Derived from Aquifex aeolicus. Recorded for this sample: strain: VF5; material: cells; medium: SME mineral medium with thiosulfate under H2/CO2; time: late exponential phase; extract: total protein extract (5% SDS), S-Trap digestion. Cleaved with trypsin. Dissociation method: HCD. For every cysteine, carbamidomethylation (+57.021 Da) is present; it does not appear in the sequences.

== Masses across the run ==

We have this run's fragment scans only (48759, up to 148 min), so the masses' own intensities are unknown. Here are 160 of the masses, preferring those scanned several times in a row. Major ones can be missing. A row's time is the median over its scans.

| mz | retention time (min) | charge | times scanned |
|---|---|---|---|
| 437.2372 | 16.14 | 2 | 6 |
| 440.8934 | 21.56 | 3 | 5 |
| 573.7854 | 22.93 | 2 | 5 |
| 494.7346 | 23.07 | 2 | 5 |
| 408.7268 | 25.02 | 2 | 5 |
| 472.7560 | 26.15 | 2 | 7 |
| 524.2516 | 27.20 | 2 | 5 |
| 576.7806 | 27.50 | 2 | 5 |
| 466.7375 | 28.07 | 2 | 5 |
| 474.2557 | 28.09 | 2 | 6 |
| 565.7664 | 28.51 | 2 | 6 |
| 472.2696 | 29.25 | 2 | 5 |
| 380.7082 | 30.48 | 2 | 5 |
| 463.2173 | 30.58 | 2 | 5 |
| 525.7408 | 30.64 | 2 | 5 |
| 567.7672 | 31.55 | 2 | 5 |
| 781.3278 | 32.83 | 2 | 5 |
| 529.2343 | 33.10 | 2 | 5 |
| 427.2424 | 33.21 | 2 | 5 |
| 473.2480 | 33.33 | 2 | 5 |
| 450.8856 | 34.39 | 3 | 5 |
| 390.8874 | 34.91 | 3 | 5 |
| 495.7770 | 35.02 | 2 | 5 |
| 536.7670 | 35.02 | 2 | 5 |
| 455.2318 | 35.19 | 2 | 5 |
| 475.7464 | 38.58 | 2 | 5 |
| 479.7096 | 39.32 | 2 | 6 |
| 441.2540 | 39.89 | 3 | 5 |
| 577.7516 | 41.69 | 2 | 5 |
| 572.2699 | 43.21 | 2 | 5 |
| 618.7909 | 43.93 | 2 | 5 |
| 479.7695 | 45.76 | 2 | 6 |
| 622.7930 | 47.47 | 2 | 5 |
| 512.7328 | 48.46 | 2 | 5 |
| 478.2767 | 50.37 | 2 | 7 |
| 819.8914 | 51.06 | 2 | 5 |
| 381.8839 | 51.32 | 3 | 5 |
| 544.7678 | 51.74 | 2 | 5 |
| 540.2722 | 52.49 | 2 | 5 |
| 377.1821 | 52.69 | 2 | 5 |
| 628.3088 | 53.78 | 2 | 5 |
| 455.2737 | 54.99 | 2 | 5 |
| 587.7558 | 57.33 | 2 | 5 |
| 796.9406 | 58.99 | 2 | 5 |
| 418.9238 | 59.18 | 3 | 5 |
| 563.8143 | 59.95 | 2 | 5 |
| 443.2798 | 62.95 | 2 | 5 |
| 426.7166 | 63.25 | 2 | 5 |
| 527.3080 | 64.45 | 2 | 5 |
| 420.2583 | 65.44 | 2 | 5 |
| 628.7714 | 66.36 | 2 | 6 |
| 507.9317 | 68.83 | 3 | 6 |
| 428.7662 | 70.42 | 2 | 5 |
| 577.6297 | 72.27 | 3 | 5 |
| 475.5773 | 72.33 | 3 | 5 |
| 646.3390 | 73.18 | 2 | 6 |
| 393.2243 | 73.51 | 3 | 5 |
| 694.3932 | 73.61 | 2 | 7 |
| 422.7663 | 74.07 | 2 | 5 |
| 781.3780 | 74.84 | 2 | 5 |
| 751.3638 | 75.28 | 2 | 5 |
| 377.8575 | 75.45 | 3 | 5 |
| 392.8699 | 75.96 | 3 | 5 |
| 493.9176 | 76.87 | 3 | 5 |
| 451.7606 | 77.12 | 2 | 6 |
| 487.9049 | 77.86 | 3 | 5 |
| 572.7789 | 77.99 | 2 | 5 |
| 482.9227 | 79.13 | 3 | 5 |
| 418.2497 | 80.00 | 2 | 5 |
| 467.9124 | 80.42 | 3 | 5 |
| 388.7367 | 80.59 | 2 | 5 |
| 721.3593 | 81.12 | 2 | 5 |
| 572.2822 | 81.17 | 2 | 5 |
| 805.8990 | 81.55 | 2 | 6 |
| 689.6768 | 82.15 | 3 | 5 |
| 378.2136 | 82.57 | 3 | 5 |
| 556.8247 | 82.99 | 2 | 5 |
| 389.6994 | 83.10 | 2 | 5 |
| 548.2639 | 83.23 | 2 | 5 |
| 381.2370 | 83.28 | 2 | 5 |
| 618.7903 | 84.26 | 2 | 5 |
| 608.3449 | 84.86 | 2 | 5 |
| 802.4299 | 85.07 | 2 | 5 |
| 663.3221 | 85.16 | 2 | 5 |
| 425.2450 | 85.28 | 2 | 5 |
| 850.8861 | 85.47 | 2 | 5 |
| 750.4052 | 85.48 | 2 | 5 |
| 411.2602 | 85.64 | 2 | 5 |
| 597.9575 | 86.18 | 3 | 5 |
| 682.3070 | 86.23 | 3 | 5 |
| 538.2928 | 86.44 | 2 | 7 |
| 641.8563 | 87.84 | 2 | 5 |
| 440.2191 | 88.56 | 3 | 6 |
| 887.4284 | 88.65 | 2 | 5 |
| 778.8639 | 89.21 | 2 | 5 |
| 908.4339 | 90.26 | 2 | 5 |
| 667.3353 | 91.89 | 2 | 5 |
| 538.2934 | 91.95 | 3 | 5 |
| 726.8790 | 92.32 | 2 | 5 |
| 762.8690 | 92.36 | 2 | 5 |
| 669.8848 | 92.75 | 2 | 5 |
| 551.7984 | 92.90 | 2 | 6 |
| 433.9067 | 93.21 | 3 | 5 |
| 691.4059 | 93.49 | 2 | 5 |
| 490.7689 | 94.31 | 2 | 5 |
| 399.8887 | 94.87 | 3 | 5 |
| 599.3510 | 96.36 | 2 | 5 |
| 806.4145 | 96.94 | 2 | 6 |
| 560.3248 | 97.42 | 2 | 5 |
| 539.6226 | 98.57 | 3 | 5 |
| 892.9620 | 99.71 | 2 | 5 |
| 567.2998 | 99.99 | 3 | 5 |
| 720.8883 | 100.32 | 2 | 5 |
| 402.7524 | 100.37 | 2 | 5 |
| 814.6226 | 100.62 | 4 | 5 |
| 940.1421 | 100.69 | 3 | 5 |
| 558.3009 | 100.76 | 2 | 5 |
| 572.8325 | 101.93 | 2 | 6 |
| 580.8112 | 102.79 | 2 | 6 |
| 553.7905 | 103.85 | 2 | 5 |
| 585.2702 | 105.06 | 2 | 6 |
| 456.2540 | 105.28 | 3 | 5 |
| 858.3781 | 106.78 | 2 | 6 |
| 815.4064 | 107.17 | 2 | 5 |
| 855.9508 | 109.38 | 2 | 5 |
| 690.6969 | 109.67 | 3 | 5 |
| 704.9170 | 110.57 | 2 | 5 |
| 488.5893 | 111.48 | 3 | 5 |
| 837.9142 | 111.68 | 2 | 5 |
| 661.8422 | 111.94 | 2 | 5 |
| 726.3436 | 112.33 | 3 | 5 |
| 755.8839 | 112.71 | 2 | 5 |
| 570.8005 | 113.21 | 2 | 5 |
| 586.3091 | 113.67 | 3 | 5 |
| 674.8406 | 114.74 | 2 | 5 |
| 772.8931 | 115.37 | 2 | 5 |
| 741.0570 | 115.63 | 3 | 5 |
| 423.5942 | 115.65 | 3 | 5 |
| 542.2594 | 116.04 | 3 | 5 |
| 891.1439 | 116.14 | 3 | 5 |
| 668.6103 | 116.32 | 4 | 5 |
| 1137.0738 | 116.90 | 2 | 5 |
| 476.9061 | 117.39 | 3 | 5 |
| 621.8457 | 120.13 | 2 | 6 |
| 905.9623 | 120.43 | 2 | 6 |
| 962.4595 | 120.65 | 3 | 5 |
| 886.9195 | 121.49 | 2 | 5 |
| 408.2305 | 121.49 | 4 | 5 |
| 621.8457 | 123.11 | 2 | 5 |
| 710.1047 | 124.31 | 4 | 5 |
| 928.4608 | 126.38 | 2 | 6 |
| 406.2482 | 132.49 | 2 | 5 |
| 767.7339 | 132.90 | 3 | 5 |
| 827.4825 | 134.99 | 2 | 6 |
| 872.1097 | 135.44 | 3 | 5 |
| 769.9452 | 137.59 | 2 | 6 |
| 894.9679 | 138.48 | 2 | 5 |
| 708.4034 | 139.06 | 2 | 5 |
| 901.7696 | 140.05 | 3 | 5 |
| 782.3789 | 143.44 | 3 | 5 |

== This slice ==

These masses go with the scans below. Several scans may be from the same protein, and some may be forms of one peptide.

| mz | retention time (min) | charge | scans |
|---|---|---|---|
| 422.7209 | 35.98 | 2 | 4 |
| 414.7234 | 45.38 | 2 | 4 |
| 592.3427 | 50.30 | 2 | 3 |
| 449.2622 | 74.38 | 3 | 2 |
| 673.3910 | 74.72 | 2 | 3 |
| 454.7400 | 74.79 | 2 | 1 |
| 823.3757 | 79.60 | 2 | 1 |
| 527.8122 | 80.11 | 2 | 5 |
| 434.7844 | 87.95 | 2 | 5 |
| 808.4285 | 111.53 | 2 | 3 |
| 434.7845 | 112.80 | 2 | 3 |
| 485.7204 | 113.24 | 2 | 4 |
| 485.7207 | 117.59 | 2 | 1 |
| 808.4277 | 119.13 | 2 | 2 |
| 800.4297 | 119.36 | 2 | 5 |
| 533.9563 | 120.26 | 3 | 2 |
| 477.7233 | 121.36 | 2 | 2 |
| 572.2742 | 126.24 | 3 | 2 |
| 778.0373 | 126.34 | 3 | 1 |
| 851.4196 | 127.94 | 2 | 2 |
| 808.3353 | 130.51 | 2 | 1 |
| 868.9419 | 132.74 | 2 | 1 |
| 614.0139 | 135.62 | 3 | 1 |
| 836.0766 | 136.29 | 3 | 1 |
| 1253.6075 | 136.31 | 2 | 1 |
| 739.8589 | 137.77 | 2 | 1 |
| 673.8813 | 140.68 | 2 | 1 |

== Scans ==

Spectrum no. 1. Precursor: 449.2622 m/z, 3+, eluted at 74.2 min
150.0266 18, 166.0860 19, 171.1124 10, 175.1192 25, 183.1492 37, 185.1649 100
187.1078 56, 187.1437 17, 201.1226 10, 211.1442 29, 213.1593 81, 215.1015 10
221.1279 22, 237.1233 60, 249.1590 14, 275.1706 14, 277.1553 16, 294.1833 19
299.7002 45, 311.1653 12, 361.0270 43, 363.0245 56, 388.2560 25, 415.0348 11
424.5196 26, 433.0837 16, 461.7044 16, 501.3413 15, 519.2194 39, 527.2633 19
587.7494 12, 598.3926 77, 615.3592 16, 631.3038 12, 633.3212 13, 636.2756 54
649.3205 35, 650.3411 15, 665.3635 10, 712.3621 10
Sequence: YKEEVVPILQK (prob. 99%)
Peak assignments: {"y2": 275.1706, "y5++": 299.7002, "y3": 388.2560, "y4": 501.3413, "y5": 598.3926, "b5-H2O": 631.3038, "b5": 649.3205}

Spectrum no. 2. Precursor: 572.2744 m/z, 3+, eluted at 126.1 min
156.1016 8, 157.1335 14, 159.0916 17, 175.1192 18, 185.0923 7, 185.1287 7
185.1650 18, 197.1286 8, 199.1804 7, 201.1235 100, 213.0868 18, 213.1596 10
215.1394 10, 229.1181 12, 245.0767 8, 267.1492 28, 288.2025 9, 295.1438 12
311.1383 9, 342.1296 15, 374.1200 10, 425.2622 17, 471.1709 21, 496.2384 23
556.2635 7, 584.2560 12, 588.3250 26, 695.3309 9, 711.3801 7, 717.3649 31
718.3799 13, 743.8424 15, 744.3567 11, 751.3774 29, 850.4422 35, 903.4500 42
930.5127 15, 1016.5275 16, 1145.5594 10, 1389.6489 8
Sequence: DIPDEELWEYHIR (prob. 99%)
Peak assignments: {"immonium W": 159.0916, "y1": 175.1192, "internal PD-CO": 185.0923, "a2": 201.1235, "internal PD": 213.0868, "b2": 229.1181, "internal DE": 245.0767, "y2": 288.2025, "internal PDE": 342.1296, "internal DEE": 374.1200, "y3": 425.2622, "internal PDEE": 471.1709, "y11+++": 496.2384, "internal PDEEL": 584.2560, "y4": 588.3250, "y10++": 695.3309, "y5": 717.3649, "y11++": 743.8424, "y6": 903.4500, "y7": 1016.5275, "y8": 1145.5594, "y10": 1389.6489}

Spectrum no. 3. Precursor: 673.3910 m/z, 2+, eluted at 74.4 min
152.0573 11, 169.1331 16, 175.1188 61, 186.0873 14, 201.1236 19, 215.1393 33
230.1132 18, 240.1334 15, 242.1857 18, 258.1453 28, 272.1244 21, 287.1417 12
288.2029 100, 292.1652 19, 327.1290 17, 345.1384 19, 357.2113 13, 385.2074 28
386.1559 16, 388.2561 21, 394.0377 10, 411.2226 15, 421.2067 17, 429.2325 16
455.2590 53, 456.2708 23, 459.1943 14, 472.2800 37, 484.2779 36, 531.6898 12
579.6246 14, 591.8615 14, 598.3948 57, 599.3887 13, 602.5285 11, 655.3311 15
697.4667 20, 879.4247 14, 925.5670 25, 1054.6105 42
Sequence: YKEEVVPILQK (prob. 99%)
Peak assignments: {"y2-NH3": 258.1453, "b2": 292.1652, "y3": 388.2561, "b3": 421.2067, "y10++": 591.8615, "y5": 598.3948, "y6": 697.4667, "y8": 925.5670, "y9": 1054.6105}

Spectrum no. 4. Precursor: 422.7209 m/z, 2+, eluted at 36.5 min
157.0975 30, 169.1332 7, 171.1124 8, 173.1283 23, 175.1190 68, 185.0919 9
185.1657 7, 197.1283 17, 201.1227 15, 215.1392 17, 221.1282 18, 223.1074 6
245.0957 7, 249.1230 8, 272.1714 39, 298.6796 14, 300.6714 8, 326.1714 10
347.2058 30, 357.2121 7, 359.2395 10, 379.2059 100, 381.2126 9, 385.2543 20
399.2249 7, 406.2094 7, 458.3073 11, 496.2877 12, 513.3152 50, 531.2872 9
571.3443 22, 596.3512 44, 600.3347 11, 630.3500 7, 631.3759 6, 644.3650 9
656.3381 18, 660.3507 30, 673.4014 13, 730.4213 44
Sequence: SPM[Oxidation]QIPR (prob. 99%)
Peak assignments: {"a2": 157.0975, "y1": 175.1190, "b2": 185.0919, "internal PM[Oxidation]": 245.0957, "y2": 272.1714, "y6-CH4SO++": 347.2058, "y6++": 379.2059, "y3": 385.2543, "y4-NH3": 496.2877, "y4": 513.3152, "y5-CH4SO": 596.3512, "y5": 660.3507}

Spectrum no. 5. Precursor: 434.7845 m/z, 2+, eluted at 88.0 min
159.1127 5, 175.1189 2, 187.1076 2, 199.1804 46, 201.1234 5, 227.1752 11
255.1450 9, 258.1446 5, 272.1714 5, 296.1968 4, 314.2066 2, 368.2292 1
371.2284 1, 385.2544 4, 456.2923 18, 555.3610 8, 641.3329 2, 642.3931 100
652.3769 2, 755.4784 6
Sequence: LISVALPR (prob. 99%)
Peak assignments: {"internal SV-CO": 159.1127, "y1": 175.1189, "internal SV": 187.1076, "a2": 199.1804, "internal IS": 201.1234, "b2": 227.1752, "y2-NH3": 255.1450, "internal SVA": 258.1446, "y2": 272.1714, "b3-H2O": 296.1968, "b3": 314.2066, "y3-NH3": 368.2292, "internal ISVA": 371.2284, "y3": 385.2544, "y4": 456.2923, "y5": 555.3610, "y6": 642.3931, "y7": 755.4784}

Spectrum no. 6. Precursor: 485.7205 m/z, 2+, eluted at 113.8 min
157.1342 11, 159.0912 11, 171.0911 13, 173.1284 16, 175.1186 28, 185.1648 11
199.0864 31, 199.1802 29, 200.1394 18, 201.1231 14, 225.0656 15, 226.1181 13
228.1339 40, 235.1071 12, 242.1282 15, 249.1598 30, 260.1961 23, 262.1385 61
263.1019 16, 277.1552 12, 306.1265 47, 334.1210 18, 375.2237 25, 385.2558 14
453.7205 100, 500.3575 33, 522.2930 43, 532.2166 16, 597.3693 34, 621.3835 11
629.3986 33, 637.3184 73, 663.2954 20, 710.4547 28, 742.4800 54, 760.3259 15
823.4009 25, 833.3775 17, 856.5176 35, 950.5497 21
Sequence: M[Oxidation]WDFLDK (prob. 99%)
Peak assignments: {"immonium W": 159.0912, "y2": 262.1385, "a2": 306.1265, "b2": 334.1210, "y3": 375.2237, "p-CH4SO++": 453.7205, "y4": 522.2930, "b4-CH4SO": 532.2166, "y5": 637.3184, "b6-CH4SO": 760.3259, "y6": 823.4009}

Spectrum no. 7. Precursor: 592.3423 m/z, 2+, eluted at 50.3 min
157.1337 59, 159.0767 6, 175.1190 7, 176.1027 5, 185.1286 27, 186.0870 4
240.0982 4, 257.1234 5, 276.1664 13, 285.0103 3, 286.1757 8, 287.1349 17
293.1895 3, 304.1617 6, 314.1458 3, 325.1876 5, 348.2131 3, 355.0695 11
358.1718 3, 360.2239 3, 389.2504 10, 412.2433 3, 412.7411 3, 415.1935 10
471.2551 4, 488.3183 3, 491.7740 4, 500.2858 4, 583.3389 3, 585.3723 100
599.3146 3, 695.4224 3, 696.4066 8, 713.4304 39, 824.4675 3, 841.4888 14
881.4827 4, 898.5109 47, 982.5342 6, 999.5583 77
Sequence: AITGQQPVITR (prob. 99%)
Peak assignments: {"a2": 157.1337, "internal TG": 159.0767, "y1": 175.1190, "b2": 185.1286, "internal GQ": 186.0870, "internal QQ": 257.1234, "y2": 276.1664, "b3": 286.1757, "internal TGQ": 287.1349, "y5++": 293.1895, "internal GQQ": 314.1458, "b4-H2O": 325.1876, "y6-H2O++": 348.2131, "y3": 389.2504, "y7-H2O++": 412.2433, "internal TGQQ": 415.1935, "b5": 471.2551, "y4": 488.3183, "y9-NH3++": 491.7740, "y9++": 500.2858, "p-H2O++": 583.3389, "y5": 585.3723, "b6": 599.3146, "y6-H2O": 695.4224, "y6-NH3": 696.4066, "y6": 713.4304, "y7-NH3": 824.4675, "y7": 841.4888, "y8-NH3": 881.4827, "y8": 898.5109, "y9-NH3": 982.5342, "y9": 999.5583}

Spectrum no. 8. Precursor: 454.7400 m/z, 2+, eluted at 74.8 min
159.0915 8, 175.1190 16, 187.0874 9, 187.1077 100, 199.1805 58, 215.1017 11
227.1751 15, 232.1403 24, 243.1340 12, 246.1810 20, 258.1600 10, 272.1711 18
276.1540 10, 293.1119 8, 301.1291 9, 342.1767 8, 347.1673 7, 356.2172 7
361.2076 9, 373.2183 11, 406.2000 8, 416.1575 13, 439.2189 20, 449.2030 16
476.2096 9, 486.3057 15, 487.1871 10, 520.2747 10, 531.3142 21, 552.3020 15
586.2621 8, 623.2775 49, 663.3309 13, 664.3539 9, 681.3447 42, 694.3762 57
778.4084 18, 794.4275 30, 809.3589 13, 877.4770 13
Sequence: DVYGIDVK (prob. 95%)
Peak assignments: {"a2": 187.1077, "b2": 215.1017, "y2": 246.1810, "y3": 361.2076, "internal YGID": 449.2030, "y5": 531.3142, "y6": 694.3762}
Likely also present: LLELYEK (2+, m/z 454.26): b2 227.1751, y2 276.1540, b3 356.2172, y3 439.2189, y4 552.3020, y5 681.3447, y6 794.4275

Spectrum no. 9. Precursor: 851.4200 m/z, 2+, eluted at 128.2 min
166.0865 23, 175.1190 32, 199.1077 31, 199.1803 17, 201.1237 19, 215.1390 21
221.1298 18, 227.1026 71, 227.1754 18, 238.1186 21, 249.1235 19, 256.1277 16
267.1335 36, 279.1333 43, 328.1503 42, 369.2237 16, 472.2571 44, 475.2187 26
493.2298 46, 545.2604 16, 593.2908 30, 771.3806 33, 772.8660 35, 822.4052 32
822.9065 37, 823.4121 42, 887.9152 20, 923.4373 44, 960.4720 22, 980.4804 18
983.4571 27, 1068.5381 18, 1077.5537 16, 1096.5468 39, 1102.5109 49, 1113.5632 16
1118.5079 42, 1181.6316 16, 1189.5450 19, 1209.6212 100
Sequence: IAGYQTHPDLLPETF (prob. 90%)
Peak assignments: {"y1": 166.0865, "y2-H2O": 249.1235, "y2": 267.1335, "internal PET": 328.1503, "y4-H2O": 475.2187, "y4": 493.2298, "b7": 771.3806, "b9": 983.4571, "y9": 1068.5381, "b10": 1096.5468, "a11": 1181.6316, "b11": 1209.6212}

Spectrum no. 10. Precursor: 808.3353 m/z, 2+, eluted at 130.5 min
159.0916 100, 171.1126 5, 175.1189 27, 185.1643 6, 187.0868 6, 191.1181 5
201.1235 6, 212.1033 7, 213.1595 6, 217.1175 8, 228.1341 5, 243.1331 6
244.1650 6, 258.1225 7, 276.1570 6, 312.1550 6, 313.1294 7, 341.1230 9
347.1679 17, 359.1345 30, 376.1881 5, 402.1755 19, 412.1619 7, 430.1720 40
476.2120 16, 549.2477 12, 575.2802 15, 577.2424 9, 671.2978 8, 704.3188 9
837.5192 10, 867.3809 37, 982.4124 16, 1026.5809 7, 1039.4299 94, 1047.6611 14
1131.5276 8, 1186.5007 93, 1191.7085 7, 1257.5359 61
Sequence: N[Deamidated]GWAFGDYEVEGDR (prob. 98%)
Peak assignments: {"immonium W": 159.0916, "y1": 175.1189, "internal WA": 258.1225, "b3-H2O": 341.1230, "y3": 347.1679, "b3": 359.1345, "a4": 402.1755, "b4-H2O": 412.1619, "b4": 430.1720, "y4": 476.2120, "a5": 549.2477, "y5": 575.2802, "b5": 577.2424, "y6": 704.3188, "y7": 867.3809, "y8": 982.4124, "y9": 1039.4299, "y10": 1186.5007, "y11": 1257.5359}

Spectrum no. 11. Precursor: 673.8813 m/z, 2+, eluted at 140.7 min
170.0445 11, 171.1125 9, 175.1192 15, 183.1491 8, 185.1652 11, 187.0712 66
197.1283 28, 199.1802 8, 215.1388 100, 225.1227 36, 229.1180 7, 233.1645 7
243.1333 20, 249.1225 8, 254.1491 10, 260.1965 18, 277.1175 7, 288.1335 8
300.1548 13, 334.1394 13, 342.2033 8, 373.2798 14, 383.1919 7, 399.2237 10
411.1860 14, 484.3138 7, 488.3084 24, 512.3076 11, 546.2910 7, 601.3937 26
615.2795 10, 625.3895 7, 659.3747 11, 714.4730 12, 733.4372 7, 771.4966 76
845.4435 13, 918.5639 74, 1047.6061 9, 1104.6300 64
Sequence: ELGEFGLIDLIK (prob. 99%)
Peak assignments: {"internal LG": 171.1125, "internal GE": 187.0712, "a2": 215.1388, "b2-H2O": 225.1227, "internal ID": 229.1180, "b2": 243.1333, "internal EF-CO": 249.1225, "y2": 260.1965, "internal EF": 277.1175, "b3": 300.1548, "internal GEF": 334.1394, "internal LID": 342.2033, "y3": 373.2798, "internal GLID": 399.2237, "b4-H2O": 411.1860, "y4": 488.3084, "y5": 601.3937, "b6-H2O": 615.2795, "y6": 714.4730, "y7": 771.4966, "y8": 918.5639, "y9": 1047.6061, "y10": 1104.6300}

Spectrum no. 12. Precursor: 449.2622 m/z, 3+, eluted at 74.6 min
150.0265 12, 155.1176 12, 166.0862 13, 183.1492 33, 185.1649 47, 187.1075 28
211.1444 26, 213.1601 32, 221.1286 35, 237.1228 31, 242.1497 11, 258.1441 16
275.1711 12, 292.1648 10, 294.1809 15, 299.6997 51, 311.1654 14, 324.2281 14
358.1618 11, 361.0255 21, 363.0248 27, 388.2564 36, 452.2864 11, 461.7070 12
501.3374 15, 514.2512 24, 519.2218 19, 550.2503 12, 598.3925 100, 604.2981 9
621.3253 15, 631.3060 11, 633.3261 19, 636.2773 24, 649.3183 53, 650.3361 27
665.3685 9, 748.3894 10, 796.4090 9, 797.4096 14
Same precursor as scan 1 and at about the same time. Recurring here: scan 1's b5, y2, y3, y4, y5 and y5++.
Sequence: YKEEVVPILQK (prob. 99%)
Peak assignments: {"y2-NH3": 258.1441, "y2": 275.1711, "b2": 292.1648, "y5++": 299.6997, "internal PIL": 324.2281, "internal EEV": 358.1618, "y3": 388.2564, "internal PILQ": 452.2864, "y4": 501.3374, "b4": 550.2503, "y5": 598.3925, "a5": 621.3253, "b5-H2O": 631.3060, "b5": 649.3183, "b6": 748.3894}

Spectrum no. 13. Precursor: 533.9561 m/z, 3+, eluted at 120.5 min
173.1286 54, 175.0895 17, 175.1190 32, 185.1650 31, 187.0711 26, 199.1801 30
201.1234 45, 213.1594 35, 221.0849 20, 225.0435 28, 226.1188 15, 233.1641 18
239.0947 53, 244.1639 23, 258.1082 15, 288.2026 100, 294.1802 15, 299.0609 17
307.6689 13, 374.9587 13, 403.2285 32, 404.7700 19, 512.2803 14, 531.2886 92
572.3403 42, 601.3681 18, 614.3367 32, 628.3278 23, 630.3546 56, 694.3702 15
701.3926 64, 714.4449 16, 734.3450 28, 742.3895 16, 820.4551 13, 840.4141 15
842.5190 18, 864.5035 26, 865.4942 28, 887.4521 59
Sequence: IVVNMGVGEAVQDIR (prob. 99%)
Peak assignments: {"y1": 175.1190, "a2": 185.1650, "internal GE": 187.0711, "b2": 213.1594, "internal GEA": 258.1082, "y2": 288.2026, "y3": 403.2285, "y4": 531.2886, "b6": 614.3367, "y5": 630.3546, "y6": 701.3926, "y8": 887.4521}

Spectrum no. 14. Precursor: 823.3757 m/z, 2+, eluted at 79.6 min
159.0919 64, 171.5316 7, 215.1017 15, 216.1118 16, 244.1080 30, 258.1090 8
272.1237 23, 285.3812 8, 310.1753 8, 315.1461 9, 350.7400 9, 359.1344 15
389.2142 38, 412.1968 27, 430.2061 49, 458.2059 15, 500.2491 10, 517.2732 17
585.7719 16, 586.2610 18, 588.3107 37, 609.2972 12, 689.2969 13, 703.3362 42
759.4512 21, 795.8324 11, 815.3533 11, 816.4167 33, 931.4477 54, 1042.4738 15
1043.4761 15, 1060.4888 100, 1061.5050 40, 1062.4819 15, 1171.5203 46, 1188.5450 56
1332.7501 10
Sequence: VDGWQEDLDAQNQK (prob. 99%)
Peak assignments: {"immonium W": 159.0919, "b2": 215.1017, "internal GW-CO": 216.1118, "internal GW": 244.1080, "internal QE": 258.1090, "b3": 272.1237, "internal WQ": 315.1461, "internal DGW": 359.1344, "y3": 389.2142, "a4": 430.2061, "b4": 458.2059, "y4-NH3": 500.2491, "y4": 517.2732, "y10-H2O++": 585.7719, "b5": 586.2610, "y5": 588.3107, "y6": 703.3362, "y7": 816.4167, "y8": 931.4477, "y9-H2O": 1042.4738, "y9-H2O isotope": 1043.4761, "y9": 1060.4888, "y10-NH3": 1171.5203, "y10": 1188.5450}

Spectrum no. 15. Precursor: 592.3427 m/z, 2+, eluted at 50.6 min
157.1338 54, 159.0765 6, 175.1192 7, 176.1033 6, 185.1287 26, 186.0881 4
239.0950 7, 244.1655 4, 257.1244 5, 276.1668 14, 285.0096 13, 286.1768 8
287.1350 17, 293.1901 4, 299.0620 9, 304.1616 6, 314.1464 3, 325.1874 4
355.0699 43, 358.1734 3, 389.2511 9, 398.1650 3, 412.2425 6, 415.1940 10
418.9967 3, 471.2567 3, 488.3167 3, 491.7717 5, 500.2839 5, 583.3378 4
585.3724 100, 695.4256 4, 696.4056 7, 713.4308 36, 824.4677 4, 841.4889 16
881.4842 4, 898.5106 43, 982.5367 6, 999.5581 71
Same precursor as scan 7 and at about the same time. The peaks in common include that scan's y4, y5, y5++, y6, y7, y8, y9 and y9++.
Sequence: AITGQQPVITR (prob. 99%)
Peak assignments: {"a2": 157.1338, "internal TG": 159.0765, "y1": 175.1192, "b2": 185.1287, "internal GQ": 186.0881, "internal QQ": 257.1244, "y2": 276.1668, "b3": 286.1768, "internal TGQ": 287.1350, "y5++": 293.1901, "internal GQQ": 314.1464, "b4-H2O": 325.1874, "y3": 389.2511, "y7-H2O++": 412.2425, "internal TGQQ": 415.1940, "b5": 471.2567, "y4": 488.3167, "y9-NH3++": 491.7717, "y9++": 500.2839, "p-H2O++": 583.3378, "y5": 585.3724, "y6-H2O": 695.4256, "y6-NH3": 696.4056, "y6": 713.4308, "y7-NH3": 824.4677, "y7": 841.4889, "y8-NH3": 881.4842, "y8": 898.5106, "y9-NH3": 982.5367, "y9": 999.5581}

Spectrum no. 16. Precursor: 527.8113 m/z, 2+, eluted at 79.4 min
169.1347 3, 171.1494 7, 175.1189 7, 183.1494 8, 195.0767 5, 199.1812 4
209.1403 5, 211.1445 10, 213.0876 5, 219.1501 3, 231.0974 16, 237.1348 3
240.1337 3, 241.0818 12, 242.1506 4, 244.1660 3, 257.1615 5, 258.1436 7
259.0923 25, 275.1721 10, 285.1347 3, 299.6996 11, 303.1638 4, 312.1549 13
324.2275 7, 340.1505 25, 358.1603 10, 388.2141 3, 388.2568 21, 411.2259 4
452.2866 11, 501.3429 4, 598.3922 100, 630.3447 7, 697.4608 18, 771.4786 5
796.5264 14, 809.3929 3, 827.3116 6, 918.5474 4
Relative to scan 1, this peptide measures about 291.16 Da lighter. Shared peaks include that scan's y2, y3, y4, y5 and y5++. Shifted by that mass: that scan's b5 to 358.1603 (b3 here).
Sequence: EEVVPILQK (prob. 99%)
Peak assignments: {"internal PI-CO": 183.1494, "internal PI": 211.1445, "a2": 231.0974, "b2-H2O": 241.0818, "internal LQ": 242.1506, "y2-H2O": 257.1615, "y2-NH3": 258.1436, "b2": 259.0923, "y2": 275.1721, "y5++": 299.6996, "internal PIL": 324.2275, "b3-H2O": 340.1505, "b3": 358.1603, "y3": 388.2568, "internal PILQ": 452.2866, "y4": 501.3429, "y5": 598.3922, "y6": 697.4608, "y7": 796.5264}

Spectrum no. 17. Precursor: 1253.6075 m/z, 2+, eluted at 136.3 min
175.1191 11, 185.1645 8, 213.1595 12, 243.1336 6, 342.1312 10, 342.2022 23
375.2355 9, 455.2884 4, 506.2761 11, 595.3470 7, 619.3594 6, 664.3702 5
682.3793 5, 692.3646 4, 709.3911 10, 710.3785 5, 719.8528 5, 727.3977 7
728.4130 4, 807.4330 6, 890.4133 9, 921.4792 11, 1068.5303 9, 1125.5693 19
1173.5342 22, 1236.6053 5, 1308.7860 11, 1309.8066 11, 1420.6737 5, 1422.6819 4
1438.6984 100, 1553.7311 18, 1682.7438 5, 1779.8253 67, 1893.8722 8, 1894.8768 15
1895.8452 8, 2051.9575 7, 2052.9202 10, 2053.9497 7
Sequence: VLELGTNPEDPSEGFNSTIMSLR (prob. 99%)
Peak assignments: {"y1": 175.1191, "a2": 185.1645, "b2": 213.1595, "internal LE": 243.1336, "internal PED": 342.1312, "b3": 342.2022, "y3": 375.2355, "b4": 455.2884, "y4": 506.2761, "b6-H2O": 595.3470, "y5": 619.3594, "b7-H2O": 709.3911, "b7-NH3": 710.3785, "y13++": 719.8528, "b7": 727.3977, "y7": 807.4330, "y16++": 890.4133, "y8": 921.4792, "b10": 1068.5303, "y10": 1125.5693, "y11-H2O": 1236.6053, "b14-H2O": 1420.6737, "y14": 1553.7311, "y16": 1779.8253, "y17": 1893.8722, "y17 isotope": 1894.8768, "y19": 2051.9575}

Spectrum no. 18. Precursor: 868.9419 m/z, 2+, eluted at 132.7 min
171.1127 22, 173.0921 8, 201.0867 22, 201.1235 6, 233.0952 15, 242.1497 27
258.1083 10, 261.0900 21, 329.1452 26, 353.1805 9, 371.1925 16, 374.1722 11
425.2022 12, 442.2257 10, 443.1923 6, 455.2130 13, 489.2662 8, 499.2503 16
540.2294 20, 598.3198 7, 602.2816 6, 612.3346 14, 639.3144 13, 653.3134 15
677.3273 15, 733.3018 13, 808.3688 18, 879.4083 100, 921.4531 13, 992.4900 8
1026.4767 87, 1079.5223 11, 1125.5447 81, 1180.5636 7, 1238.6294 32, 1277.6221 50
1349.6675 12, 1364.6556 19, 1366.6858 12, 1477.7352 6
Sequence: GIAEQIVFPEIDYDK (prob. 99%)
Peak assignments: {"b2": 171.1127, "internal AE-CO": 173.0921, "internal AE": 201.0867, "b3": 242.1497, "internal EQ": 258.1083, "internal AEQ": 329.1452, "b4-H2O": 353.1805, "b4": 371.1925, "internal FPE": 374.1722, "y3": 425.2022, "internal IAEQ": 442.2257, "internal PEID": 455.2130, "b5": 499.2503, "y4": 540.2294, "b6": 612.3346, "y5": 653.3134, "internal PEIDYD": 733.3018, "y7": 879.4083, "y8": 1026.4767, "y9": 1125.5447, "y10": 1238.6294, "y11-NH3": 1349.6675, "y11": 1366.6858}

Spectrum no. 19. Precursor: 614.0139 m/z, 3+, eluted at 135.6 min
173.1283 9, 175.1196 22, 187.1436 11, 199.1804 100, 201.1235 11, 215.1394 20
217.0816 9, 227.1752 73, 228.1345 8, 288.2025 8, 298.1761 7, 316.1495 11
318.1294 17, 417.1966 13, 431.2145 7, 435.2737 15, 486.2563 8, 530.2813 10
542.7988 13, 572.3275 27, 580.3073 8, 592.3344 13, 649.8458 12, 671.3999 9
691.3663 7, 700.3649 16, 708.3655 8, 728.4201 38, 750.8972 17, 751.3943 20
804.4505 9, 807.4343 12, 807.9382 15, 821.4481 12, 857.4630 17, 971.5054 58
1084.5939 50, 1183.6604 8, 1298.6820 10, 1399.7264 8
Sequence: LLLTTDVLNEGVHFLR (prob. 99%)
Peak assignments: {"y1": 175.1196, "internal LT-CO": 187.1436, "a2": 199.1804, "internal LT": 215.1394, "internal TD": 217.0816, "b2": 227.1752, "internal LN": 228.1345, "y2": 288.2025, "internal TDV": 316.1495, "internal TTD": 318.1294, "internal TTDV": 417.1966, "internal LTTD": 431.2145, "y3": 435.2737, "y8++": 486.2563, "y9++": 542.7988, "y4": 572.3275, "y10++": 592.3344, "y11++": 649.8458, "y5": 671.3999, "y12-H2O++": 691.3663, "y12++": 700.3649, "y6": 728.4201, "y13++": 750.8972, "y13++ isotope": 751.3943, "y14++": 807.4343, "y14++ isotope": 807.9382, "y7": 857.4630, "y8": 971.5054, "y9": 1084.5939, "y10": 1183.6604, "y11": 1298.6820, "y12": 1399.7264}

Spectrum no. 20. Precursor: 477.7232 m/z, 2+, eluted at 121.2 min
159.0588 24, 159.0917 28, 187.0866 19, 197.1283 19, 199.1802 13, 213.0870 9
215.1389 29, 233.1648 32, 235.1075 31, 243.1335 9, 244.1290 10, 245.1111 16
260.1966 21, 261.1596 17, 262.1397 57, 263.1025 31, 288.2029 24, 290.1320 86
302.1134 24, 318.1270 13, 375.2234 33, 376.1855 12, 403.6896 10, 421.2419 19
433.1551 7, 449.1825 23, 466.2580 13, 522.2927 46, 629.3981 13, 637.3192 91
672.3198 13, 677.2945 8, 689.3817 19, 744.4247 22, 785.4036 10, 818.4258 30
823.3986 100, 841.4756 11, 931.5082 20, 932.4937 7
Against scan 6, the neutral mass is about 15.99 Da lighter. Shared peaks include that scan's y2, y3, y4, y5 and y6. Shifted by that mass: scan 6's b2 to 318.1270.
Sequence: MWDFLDK (prob. 99%)
Peak assignments: {"immonium W": 159.0917, "internal FL-CO": 233.1648, "internal DF-CO": 235.1075, "y2-H2O": 244.1290, "y2-NH3": 245.1111, "internal FL": 261.1596, "y2": 262.1397, "internal DF": 263.1025, "a2": 290.1320, "internal WD": 302.1134, "b2": 318.1270, "y3": 375.2234, "internal DFL": 376.1855, "y6-NH3++": 403.6896, "b3": 433.1551, "internal WDF": 449.1825, "y4": 522.2927, "y5": 637.3192, "y6": 823.3986}

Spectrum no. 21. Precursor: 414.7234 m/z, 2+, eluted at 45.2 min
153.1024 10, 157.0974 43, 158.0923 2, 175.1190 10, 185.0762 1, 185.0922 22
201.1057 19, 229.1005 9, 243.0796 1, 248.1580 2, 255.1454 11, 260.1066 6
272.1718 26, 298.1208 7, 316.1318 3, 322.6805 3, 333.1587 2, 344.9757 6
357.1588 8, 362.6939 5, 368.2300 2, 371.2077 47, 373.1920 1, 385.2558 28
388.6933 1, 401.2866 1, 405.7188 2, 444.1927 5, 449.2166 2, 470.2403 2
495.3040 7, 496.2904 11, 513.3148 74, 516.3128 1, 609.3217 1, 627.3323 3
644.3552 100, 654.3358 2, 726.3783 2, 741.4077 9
Against scan 4, the neutral mass is about 15.99 Da lighter. Shared peaks include scan 4's b2, y1, y2, y3 and y4. Shifted by that mass, divided by the ion's charge: scan 4's y5 to 644.3552, y6++ to 371.2077.
Sequence: SPMQIPR (prob. 99%)
Peak assignments: {"a2": 157.0974, "y1-NH3": 158.0923, "y1": 175.1190, "b2": 185.0922, "internal PM-CO": 201.1057, "internal PM": 229.1005, "y2-NH3": 255.1454, "internal MQ": 260.1066, "y2": 272.1718, "b3-H2O": 298.1208, "b3": 316.1318, "y5++": 322.6805, "internal PMQ": 357.1588, "y6-NH3++": 362.6939, "y3-NH3": 368.2300, "y6++": 371.2077, "internal MQI": 373.1920, "y3": 385.2558, "p-H2O++": 405.7188, "b4": 444.1927, "internal PMQI": 470.2403, "y4-H2O": 495.3040, "y4-NH3": 496.2904, "y4": 513.3148, "y5-NH3": 627.3323, "y5": 644.3552, "y6": 741.4077}

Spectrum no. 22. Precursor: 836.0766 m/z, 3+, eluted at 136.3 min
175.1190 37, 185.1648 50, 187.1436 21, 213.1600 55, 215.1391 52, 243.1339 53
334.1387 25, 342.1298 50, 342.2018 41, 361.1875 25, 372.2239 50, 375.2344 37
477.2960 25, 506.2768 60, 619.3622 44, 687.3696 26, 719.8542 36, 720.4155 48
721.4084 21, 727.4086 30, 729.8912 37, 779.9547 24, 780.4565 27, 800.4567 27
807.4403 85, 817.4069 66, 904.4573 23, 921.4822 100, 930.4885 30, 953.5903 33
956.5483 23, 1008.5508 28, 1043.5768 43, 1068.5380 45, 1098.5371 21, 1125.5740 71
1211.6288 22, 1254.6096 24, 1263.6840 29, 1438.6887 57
Same neutral mass as scan 17, at another charge and at about the same time. Shared peaks include scan 17's y1, y3, y4, y5, y7, y8, y10 and y13++.
Sequence: VLELGTNPEDPSEGFNSTIMSLR (prob. 99%)
Peak assignments: {"y1": 175.1190, "a2": 185.1648, "internal TI-CO": 187.1436, "b2": 213.1600, "internal TI": 215.1391, "internal LE": 243.1339, "internal EGF": 334.1387, "internal PED": 342.1298, "b3": 342.2018, "y3": 375.2344, "y4": 506.2768, "y5": 619.3622, "y13++": 719.8542, "y6": 720.4155, "b7": 727.4086, "y7": 807.4403, "y8-NH3": 904.4573, "y8": 921.4822, "b10": 1068.5380, "y10": 1125.5740, "y11": 1254.6096, "b14": 1438.6887}

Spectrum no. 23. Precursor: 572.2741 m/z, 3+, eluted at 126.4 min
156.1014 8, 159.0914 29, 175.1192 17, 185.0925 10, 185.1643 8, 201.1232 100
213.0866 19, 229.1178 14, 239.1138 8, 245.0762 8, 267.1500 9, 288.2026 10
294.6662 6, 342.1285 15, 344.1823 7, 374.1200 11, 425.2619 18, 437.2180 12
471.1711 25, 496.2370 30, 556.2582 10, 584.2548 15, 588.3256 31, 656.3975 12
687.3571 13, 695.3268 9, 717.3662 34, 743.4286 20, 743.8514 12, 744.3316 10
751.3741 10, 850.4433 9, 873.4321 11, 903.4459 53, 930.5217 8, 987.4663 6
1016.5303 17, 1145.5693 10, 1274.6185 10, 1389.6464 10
Same precursor as scan 2 and at about the same time. Recurring here: scan 2's y5, y6, y7, y8, y10, y10++, y11++ and y11+++.
Sequence: DIPDEELWEYHIR (prob. 99%)
Peak assignments: {"immonium W": 159.0914, "y1": 175.1192, "internal PD-CO": 185.0925, "a2": 201.1232, "internal PD": 213.0866, "b2": 229.1178, "internal DE": 245.0762, "y2": 288.2026, "y4++": 294.6662, "internal PDE": 342.1285, "internal DEE": 374.1200, "y3": 425.2619, "internal PDEE": 471.1711, "y11+++": 496.2370, "internal PDEEL": 584.2548, "y4": 588.3256, "y10++": 695.3268, "y5": 717.3662, "y11++": 743.8514, "y6": 903.4459, "y7": 1016.5303, "y8": 1145.5693, "y9": 1274.6185, "y10": 1389.6464}

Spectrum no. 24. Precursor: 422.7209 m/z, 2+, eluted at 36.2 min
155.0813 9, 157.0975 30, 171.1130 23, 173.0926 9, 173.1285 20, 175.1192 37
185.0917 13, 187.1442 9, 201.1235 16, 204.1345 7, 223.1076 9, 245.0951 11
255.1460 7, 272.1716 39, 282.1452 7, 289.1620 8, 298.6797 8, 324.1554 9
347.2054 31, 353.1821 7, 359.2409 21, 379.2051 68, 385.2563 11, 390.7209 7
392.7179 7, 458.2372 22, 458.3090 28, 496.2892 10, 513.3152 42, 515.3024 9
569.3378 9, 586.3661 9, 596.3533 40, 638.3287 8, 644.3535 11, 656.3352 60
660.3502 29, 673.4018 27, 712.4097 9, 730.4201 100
The same precursor as scan 4 and at about the same time. The peaks in common include that scan's b2, y1, y2, y3, y4, y5 and y6++.
Sequence: SPM[Oxidation]QIPR (prob. 99%)
Peak assignments: {"a2": 157.0975, "y1": 175.1192, "b2": 185.0917, "y2-NH3": 255.1460, "y2": 272.1716, "y6-CH4SO++": 347.2054, "y6++": 379.2051, "y3": 385.2563, "p-CH4SO++": 390.7209, "y4-NH3": 496.2892, "y4": 513.3152, "y5-CH4SO": 596.3533, "y5": 660.3502}

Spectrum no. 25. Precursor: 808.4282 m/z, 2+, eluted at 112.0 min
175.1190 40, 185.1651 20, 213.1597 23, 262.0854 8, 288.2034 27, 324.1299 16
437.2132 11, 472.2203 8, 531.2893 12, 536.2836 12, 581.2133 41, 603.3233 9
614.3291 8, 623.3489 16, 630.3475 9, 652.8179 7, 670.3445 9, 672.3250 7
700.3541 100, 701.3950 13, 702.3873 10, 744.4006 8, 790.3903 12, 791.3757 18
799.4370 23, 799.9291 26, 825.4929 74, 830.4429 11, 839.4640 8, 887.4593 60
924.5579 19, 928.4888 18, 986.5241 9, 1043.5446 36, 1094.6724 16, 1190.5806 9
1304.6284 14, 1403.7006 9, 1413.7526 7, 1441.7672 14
Against scan 13, the neutral mass is about 16.00 Da heavier. The peaks in common include scan 13's b2, y1, y2, y4, y6 and y8.
Sequence: IVVNM[Oxidation]GVGEAVQDIR (prob. 99%)
Peak assignments: {"y1": 175.1190, "a2": 185.1651, "b2": 213.1597, "internal NM[Oxidation]": 262.0854, "y2": 288.2034, "y4": 531.2893, "y12++": 652.8179, "y6": 701.3950, "y7": 830.4429, "y8": 887.4593, "y9": 986.5241, "y10": 1043.5446, "y11": 1190.5806, "y12": 1304.6284, "y13": 1403.7006}

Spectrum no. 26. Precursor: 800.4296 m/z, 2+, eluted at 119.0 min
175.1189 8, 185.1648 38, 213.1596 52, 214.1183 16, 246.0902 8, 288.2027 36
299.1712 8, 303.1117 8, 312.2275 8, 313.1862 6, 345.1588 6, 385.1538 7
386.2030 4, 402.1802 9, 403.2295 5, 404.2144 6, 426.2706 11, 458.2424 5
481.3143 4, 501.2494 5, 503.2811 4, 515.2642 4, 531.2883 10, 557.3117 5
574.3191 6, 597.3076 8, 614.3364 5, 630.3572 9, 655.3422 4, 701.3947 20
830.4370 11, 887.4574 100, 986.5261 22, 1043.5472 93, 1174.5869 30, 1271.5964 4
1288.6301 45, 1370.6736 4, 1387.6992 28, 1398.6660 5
The same neutral mass as scan 13, at another charge, but 2 min earlier. The peaks in common include that scan's b6, y1, y2, y3, y4, y5, y6 and y8.
Sequence: IVVNMGVGEAVQDIR (prob. 99%)
Peak assignments: {"y1": 175.1189, "a2": 185.1648, "b2": 213.1596, "internal VN": 214.1183, "internal NM": 246.0902, "y2": 288.2027, "internal AVQ": 299.1712, "internal NMG": 303.1117, "b3": 312.2275, "internal VVN": 313.1862, "internal VNM": 345.1588, "y3-NH3": 386.2030, "internal VNMG": 402.1802, "y3": 403.2295, "b4": 426.2706, "y4": 531.2883, "b5": 557.3117, "b6-NH3": 597.3076, "b6": 614.3364, "y5": 630.3572, "y6": 701.3947, "y7": 830.4370, "y8": 887.4574, "y9": 986.5261, "y10": 1043.5472, "y11": 1174.5869, "y12-NH3": 1271.5964, "y12": 1288.6301, "y13-NH3": 1370.6736, "y13": 1387.6992}

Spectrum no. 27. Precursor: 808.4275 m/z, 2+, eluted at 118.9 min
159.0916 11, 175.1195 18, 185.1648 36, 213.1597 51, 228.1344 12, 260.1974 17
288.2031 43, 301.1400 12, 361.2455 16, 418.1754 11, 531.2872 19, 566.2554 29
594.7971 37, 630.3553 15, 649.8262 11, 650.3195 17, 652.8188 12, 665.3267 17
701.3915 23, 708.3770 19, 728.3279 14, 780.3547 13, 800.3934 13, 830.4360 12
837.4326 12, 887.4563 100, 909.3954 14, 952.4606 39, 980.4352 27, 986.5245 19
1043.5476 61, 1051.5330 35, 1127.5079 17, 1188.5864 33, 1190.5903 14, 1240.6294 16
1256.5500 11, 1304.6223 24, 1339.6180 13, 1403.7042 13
Same precursor as scan 25, but 7 min later. Recurring here: scan 25's y7, y8, y9, y10, y11, y12, y12++ and y13.
Sequence: IVVNM[Oxidation]GVGEAVQDIR (prob. 99%)
Peak assignments: {"y1": 175.1195, "a2": 185.1648, "b2": 213.1597, "internal VQ": 228.1344, "y2": 288.2031, "internal VNM[Oxidation]G": 418.1754, "y4": 531.2872, "y5": 630.3553, "y12++": 652.8188, "y6": 701.3915, "y7": 830.4360, "y8": 887.4563, "y9": 986.5245, "y10": 1043.5476, "y11": 1190.5903, "y12-CH4SO": 1240.6294, "y12": 1304.6223, "y13": 1403.7042}

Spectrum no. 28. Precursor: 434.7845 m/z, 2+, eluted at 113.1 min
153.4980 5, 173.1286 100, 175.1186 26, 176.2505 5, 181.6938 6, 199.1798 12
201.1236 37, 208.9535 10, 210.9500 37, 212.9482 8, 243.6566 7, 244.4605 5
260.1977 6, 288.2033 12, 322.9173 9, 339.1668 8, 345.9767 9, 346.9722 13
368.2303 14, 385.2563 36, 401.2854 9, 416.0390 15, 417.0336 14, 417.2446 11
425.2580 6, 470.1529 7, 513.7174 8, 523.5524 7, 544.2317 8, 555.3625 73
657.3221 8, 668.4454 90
Sequence: SLLGLPIR (prob. 99%)
Peak assignments: {"a2": 173.1286, "y1": 175.1186, "b2": 201.1236, "y2": 288.2033, "y3-NH3": 368.2303, "y3": 385.2563, "y5": 555.3625, "y6": 668.4454}

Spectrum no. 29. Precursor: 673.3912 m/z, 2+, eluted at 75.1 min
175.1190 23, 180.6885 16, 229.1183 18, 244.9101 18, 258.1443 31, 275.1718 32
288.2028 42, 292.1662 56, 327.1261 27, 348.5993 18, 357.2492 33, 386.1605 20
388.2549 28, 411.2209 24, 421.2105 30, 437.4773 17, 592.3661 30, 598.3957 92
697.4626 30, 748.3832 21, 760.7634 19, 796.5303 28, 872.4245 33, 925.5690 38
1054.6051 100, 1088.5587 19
The same precursor as scan 3. The peaks in common include scan 3's b2, b3, y3, y5, y6, y8 and y9.
Sequence: YKEEVVPILQK (prob. 99%)
Peak assignments: {"internal EV": 229.1183, "y2-NH3": 258.1443, "y2": 275.1718, "b2": 292.1662, "y3": 388.2549, "b3": 421.2105, "y5": 598.3957, "y6": 697.4626, "b6": 748.3832, "y7": 796.5303, "y8": 925.5690, "y9": 1054.6051}

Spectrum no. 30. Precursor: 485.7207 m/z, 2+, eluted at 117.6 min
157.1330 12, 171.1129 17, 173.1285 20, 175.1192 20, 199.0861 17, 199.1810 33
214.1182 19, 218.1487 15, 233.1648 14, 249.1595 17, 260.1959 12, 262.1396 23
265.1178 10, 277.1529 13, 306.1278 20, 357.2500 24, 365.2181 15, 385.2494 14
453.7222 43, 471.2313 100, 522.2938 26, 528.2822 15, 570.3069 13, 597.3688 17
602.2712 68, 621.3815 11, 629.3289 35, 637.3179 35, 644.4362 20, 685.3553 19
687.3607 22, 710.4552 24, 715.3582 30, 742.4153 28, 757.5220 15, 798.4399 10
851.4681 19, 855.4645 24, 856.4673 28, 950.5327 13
The same precursor as scan 6, but 4 min later. The peaks in common include scan 6's y2, y4 and y5.
Sequence: M[Oxidation]WDFLDK (prob. 90%)
Peak assignments: {"y2": 262.1396, "a2": 306.1278, "p-CH4SO++": 453.7222, "y4": 522.2938, "y5": 637.3179}

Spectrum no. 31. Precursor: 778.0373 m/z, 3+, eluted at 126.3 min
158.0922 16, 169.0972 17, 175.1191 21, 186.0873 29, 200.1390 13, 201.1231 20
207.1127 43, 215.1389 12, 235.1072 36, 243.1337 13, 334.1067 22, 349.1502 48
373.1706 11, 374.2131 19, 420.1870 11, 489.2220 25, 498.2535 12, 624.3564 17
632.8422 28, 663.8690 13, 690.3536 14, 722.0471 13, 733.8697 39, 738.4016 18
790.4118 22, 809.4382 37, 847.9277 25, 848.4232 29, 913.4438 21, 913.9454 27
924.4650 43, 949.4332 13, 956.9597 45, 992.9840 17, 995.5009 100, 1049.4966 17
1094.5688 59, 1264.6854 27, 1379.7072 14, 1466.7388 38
Sequence: YANASMDISDGLVADANHLAQR (prob. 99%)
Peak assignments: {"y1-NH3": 158.0922, "y1": 175.1191, "internal AN": 186.0873, "internal IS": 201.1231, "a2": 207.1127, "b2": 235.1072, "internal SMD": 334.1067, "b3": 349.1502, "internal ISDG": 373.1706, "y3": 374.2131, "b4": 420.1870, "y9++": 498.2535, "y5": 624.3564, "y12++": 632.8422, "y13++": 690.3536, "y14++": 733.8697, "y6": 738.4016, "y15++": 790.4118, "y7": 809.4382, "y16++": 847.9277, "y16++ isotope": 848.4232, "y17++": 913.4438, "y17++ isotope": 913.9454, "y8": 924.4650, "y18++": 956.9597, "y9": 995.5009, "y20++": 1049.4966, "y10": 1094.5688, "y12": 1264.6854, "y13": 1379.7072, "y14": 1466.7388}

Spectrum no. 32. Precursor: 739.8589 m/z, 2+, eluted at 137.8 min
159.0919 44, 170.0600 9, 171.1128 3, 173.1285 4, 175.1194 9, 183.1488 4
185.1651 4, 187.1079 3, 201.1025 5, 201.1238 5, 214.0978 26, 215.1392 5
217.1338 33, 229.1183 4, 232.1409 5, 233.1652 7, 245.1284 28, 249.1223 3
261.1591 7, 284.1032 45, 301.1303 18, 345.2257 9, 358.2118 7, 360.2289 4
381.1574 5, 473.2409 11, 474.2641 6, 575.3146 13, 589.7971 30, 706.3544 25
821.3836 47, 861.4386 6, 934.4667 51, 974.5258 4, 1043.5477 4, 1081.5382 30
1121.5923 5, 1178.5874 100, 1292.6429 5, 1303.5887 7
Sequence: WNPFLDMTEIGR (prob. 99%)
Peak assignments: {"immonium W": 159.0919, "internal IG": 171.1128, "y1": 175.1194, "internal LD-CO": 201.1238, "internal PF-CO": 217.1338, "internal LD": 229.1183, "y2": 232.1409, "internal FL-CO": 233.1652, "internal PF": 245.1284, "internal FL": 261.1591, "b2-NH3": 284.1032, "b2": 301.1303, "y3": 345.2257, "internal PFL": 358.2118, "b3-NH3": 381.1574, "internal PFLD": 473.2409, "y4": 474.2641, "y5": 575.3146, "y10++": 589.7971, "y6": 706.3544, "y7": 821.3836, "y8": 934.4667, "y9": 1081.5382, "y10": 1178.5874, "y11": 1292.6429}

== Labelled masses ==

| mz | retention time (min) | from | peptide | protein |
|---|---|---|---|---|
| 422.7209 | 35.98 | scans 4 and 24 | SPM[Oxidation]QIPR | rplE |
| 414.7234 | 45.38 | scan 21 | SPMQIPR | rplE |
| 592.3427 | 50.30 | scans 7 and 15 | AITGQQPVITR | rplE |
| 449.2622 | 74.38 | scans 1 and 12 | YKEEVVPILQK | rplE |
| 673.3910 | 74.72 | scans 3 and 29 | YKEEVVPILQK | rplE |
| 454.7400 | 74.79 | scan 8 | DVYGIDVK | glgP |
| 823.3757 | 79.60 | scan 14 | VDGWQEDLDAQNQK | glgP |
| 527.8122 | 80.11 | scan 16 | EEVVPILQK | rplE |
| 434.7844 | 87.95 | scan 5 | LISVALPR | rplE |
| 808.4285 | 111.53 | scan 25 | IVVNM[Oxidation]GVGEAVQDIR | rplE |
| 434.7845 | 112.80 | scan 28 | SLLGLPIR | rplE |
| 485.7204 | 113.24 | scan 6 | M[Oxidation]WDFLDK | rplE |
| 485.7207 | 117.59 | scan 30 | M[Oxidation]WDFLDK | rplE |
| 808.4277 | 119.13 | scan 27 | IVVNM[Oxidation]GVGEAVQDIR | rplE |
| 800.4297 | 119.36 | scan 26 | IVVNMGVGEAVQDIR | rplE |
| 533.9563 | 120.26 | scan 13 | IVVNMGVGEAVQDIR | rplE |
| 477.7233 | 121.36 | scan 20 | MWDFLDK | rplE |
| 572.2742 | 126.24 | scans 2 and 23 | DIPDEELWEYHIR | glgP |
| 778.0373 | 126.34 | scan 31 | YANASMDISDGLVADANHLAQR | thiL |
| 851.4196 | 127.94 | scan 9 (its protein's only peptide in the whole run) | IAGYQTHPDLLPETF | fdoH (rests on one peptide) |
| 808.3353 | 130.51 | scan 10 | N[Deamidated]GWAFGDYEVEGDR | glgP |
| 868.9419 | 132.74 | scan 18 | GIAEQIVFPEIDYDK | rplE |
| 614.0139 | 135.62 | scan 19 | LLLTTDVLNEGVHFLR | thiL |
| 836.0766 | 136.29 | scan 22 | VLELGTNPEDPSEGFNSTIMSLR | glgP |
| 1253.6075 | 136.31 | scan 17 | VLELGTNPEDPSEGFNSTIMSLR | glgP |
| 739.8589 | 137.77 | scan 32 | WNPFLDMTEIGR | thiL |
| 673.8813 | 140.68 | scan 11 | ELGEFGLIDLIK | thiL |

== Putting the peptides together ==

- Scans 1, 3, 4, 5, 6, 7, 12, 13, 15, 16, 18, 20, 21, 24, 25, 26, 27, 28, 29 and 30: 9 peptides of Large ribosomal subunit protein uL5 (rplE, O67568). These scans cover residues 16-26, 32-38, 42-56, 67-77, 104-118, 139-153 and 179-186 of its 188 residues.
- Scans 2, 8, 10, 14, 17, 22 and 23: 5 peptides of Glycogen phosphorylase (glgP, O66932). These scans cover residues 148-161, 321-328, 330-352, 427-439 and 610-623 of its 692 residues.
- Scans 11, 19, 31 and 32: 4 peptides of Thiamine-monophosphate kinase (thiL, O67883). These scans cover residues 5-16, 38-53, 201-222 and 273-284 of its 306 residues.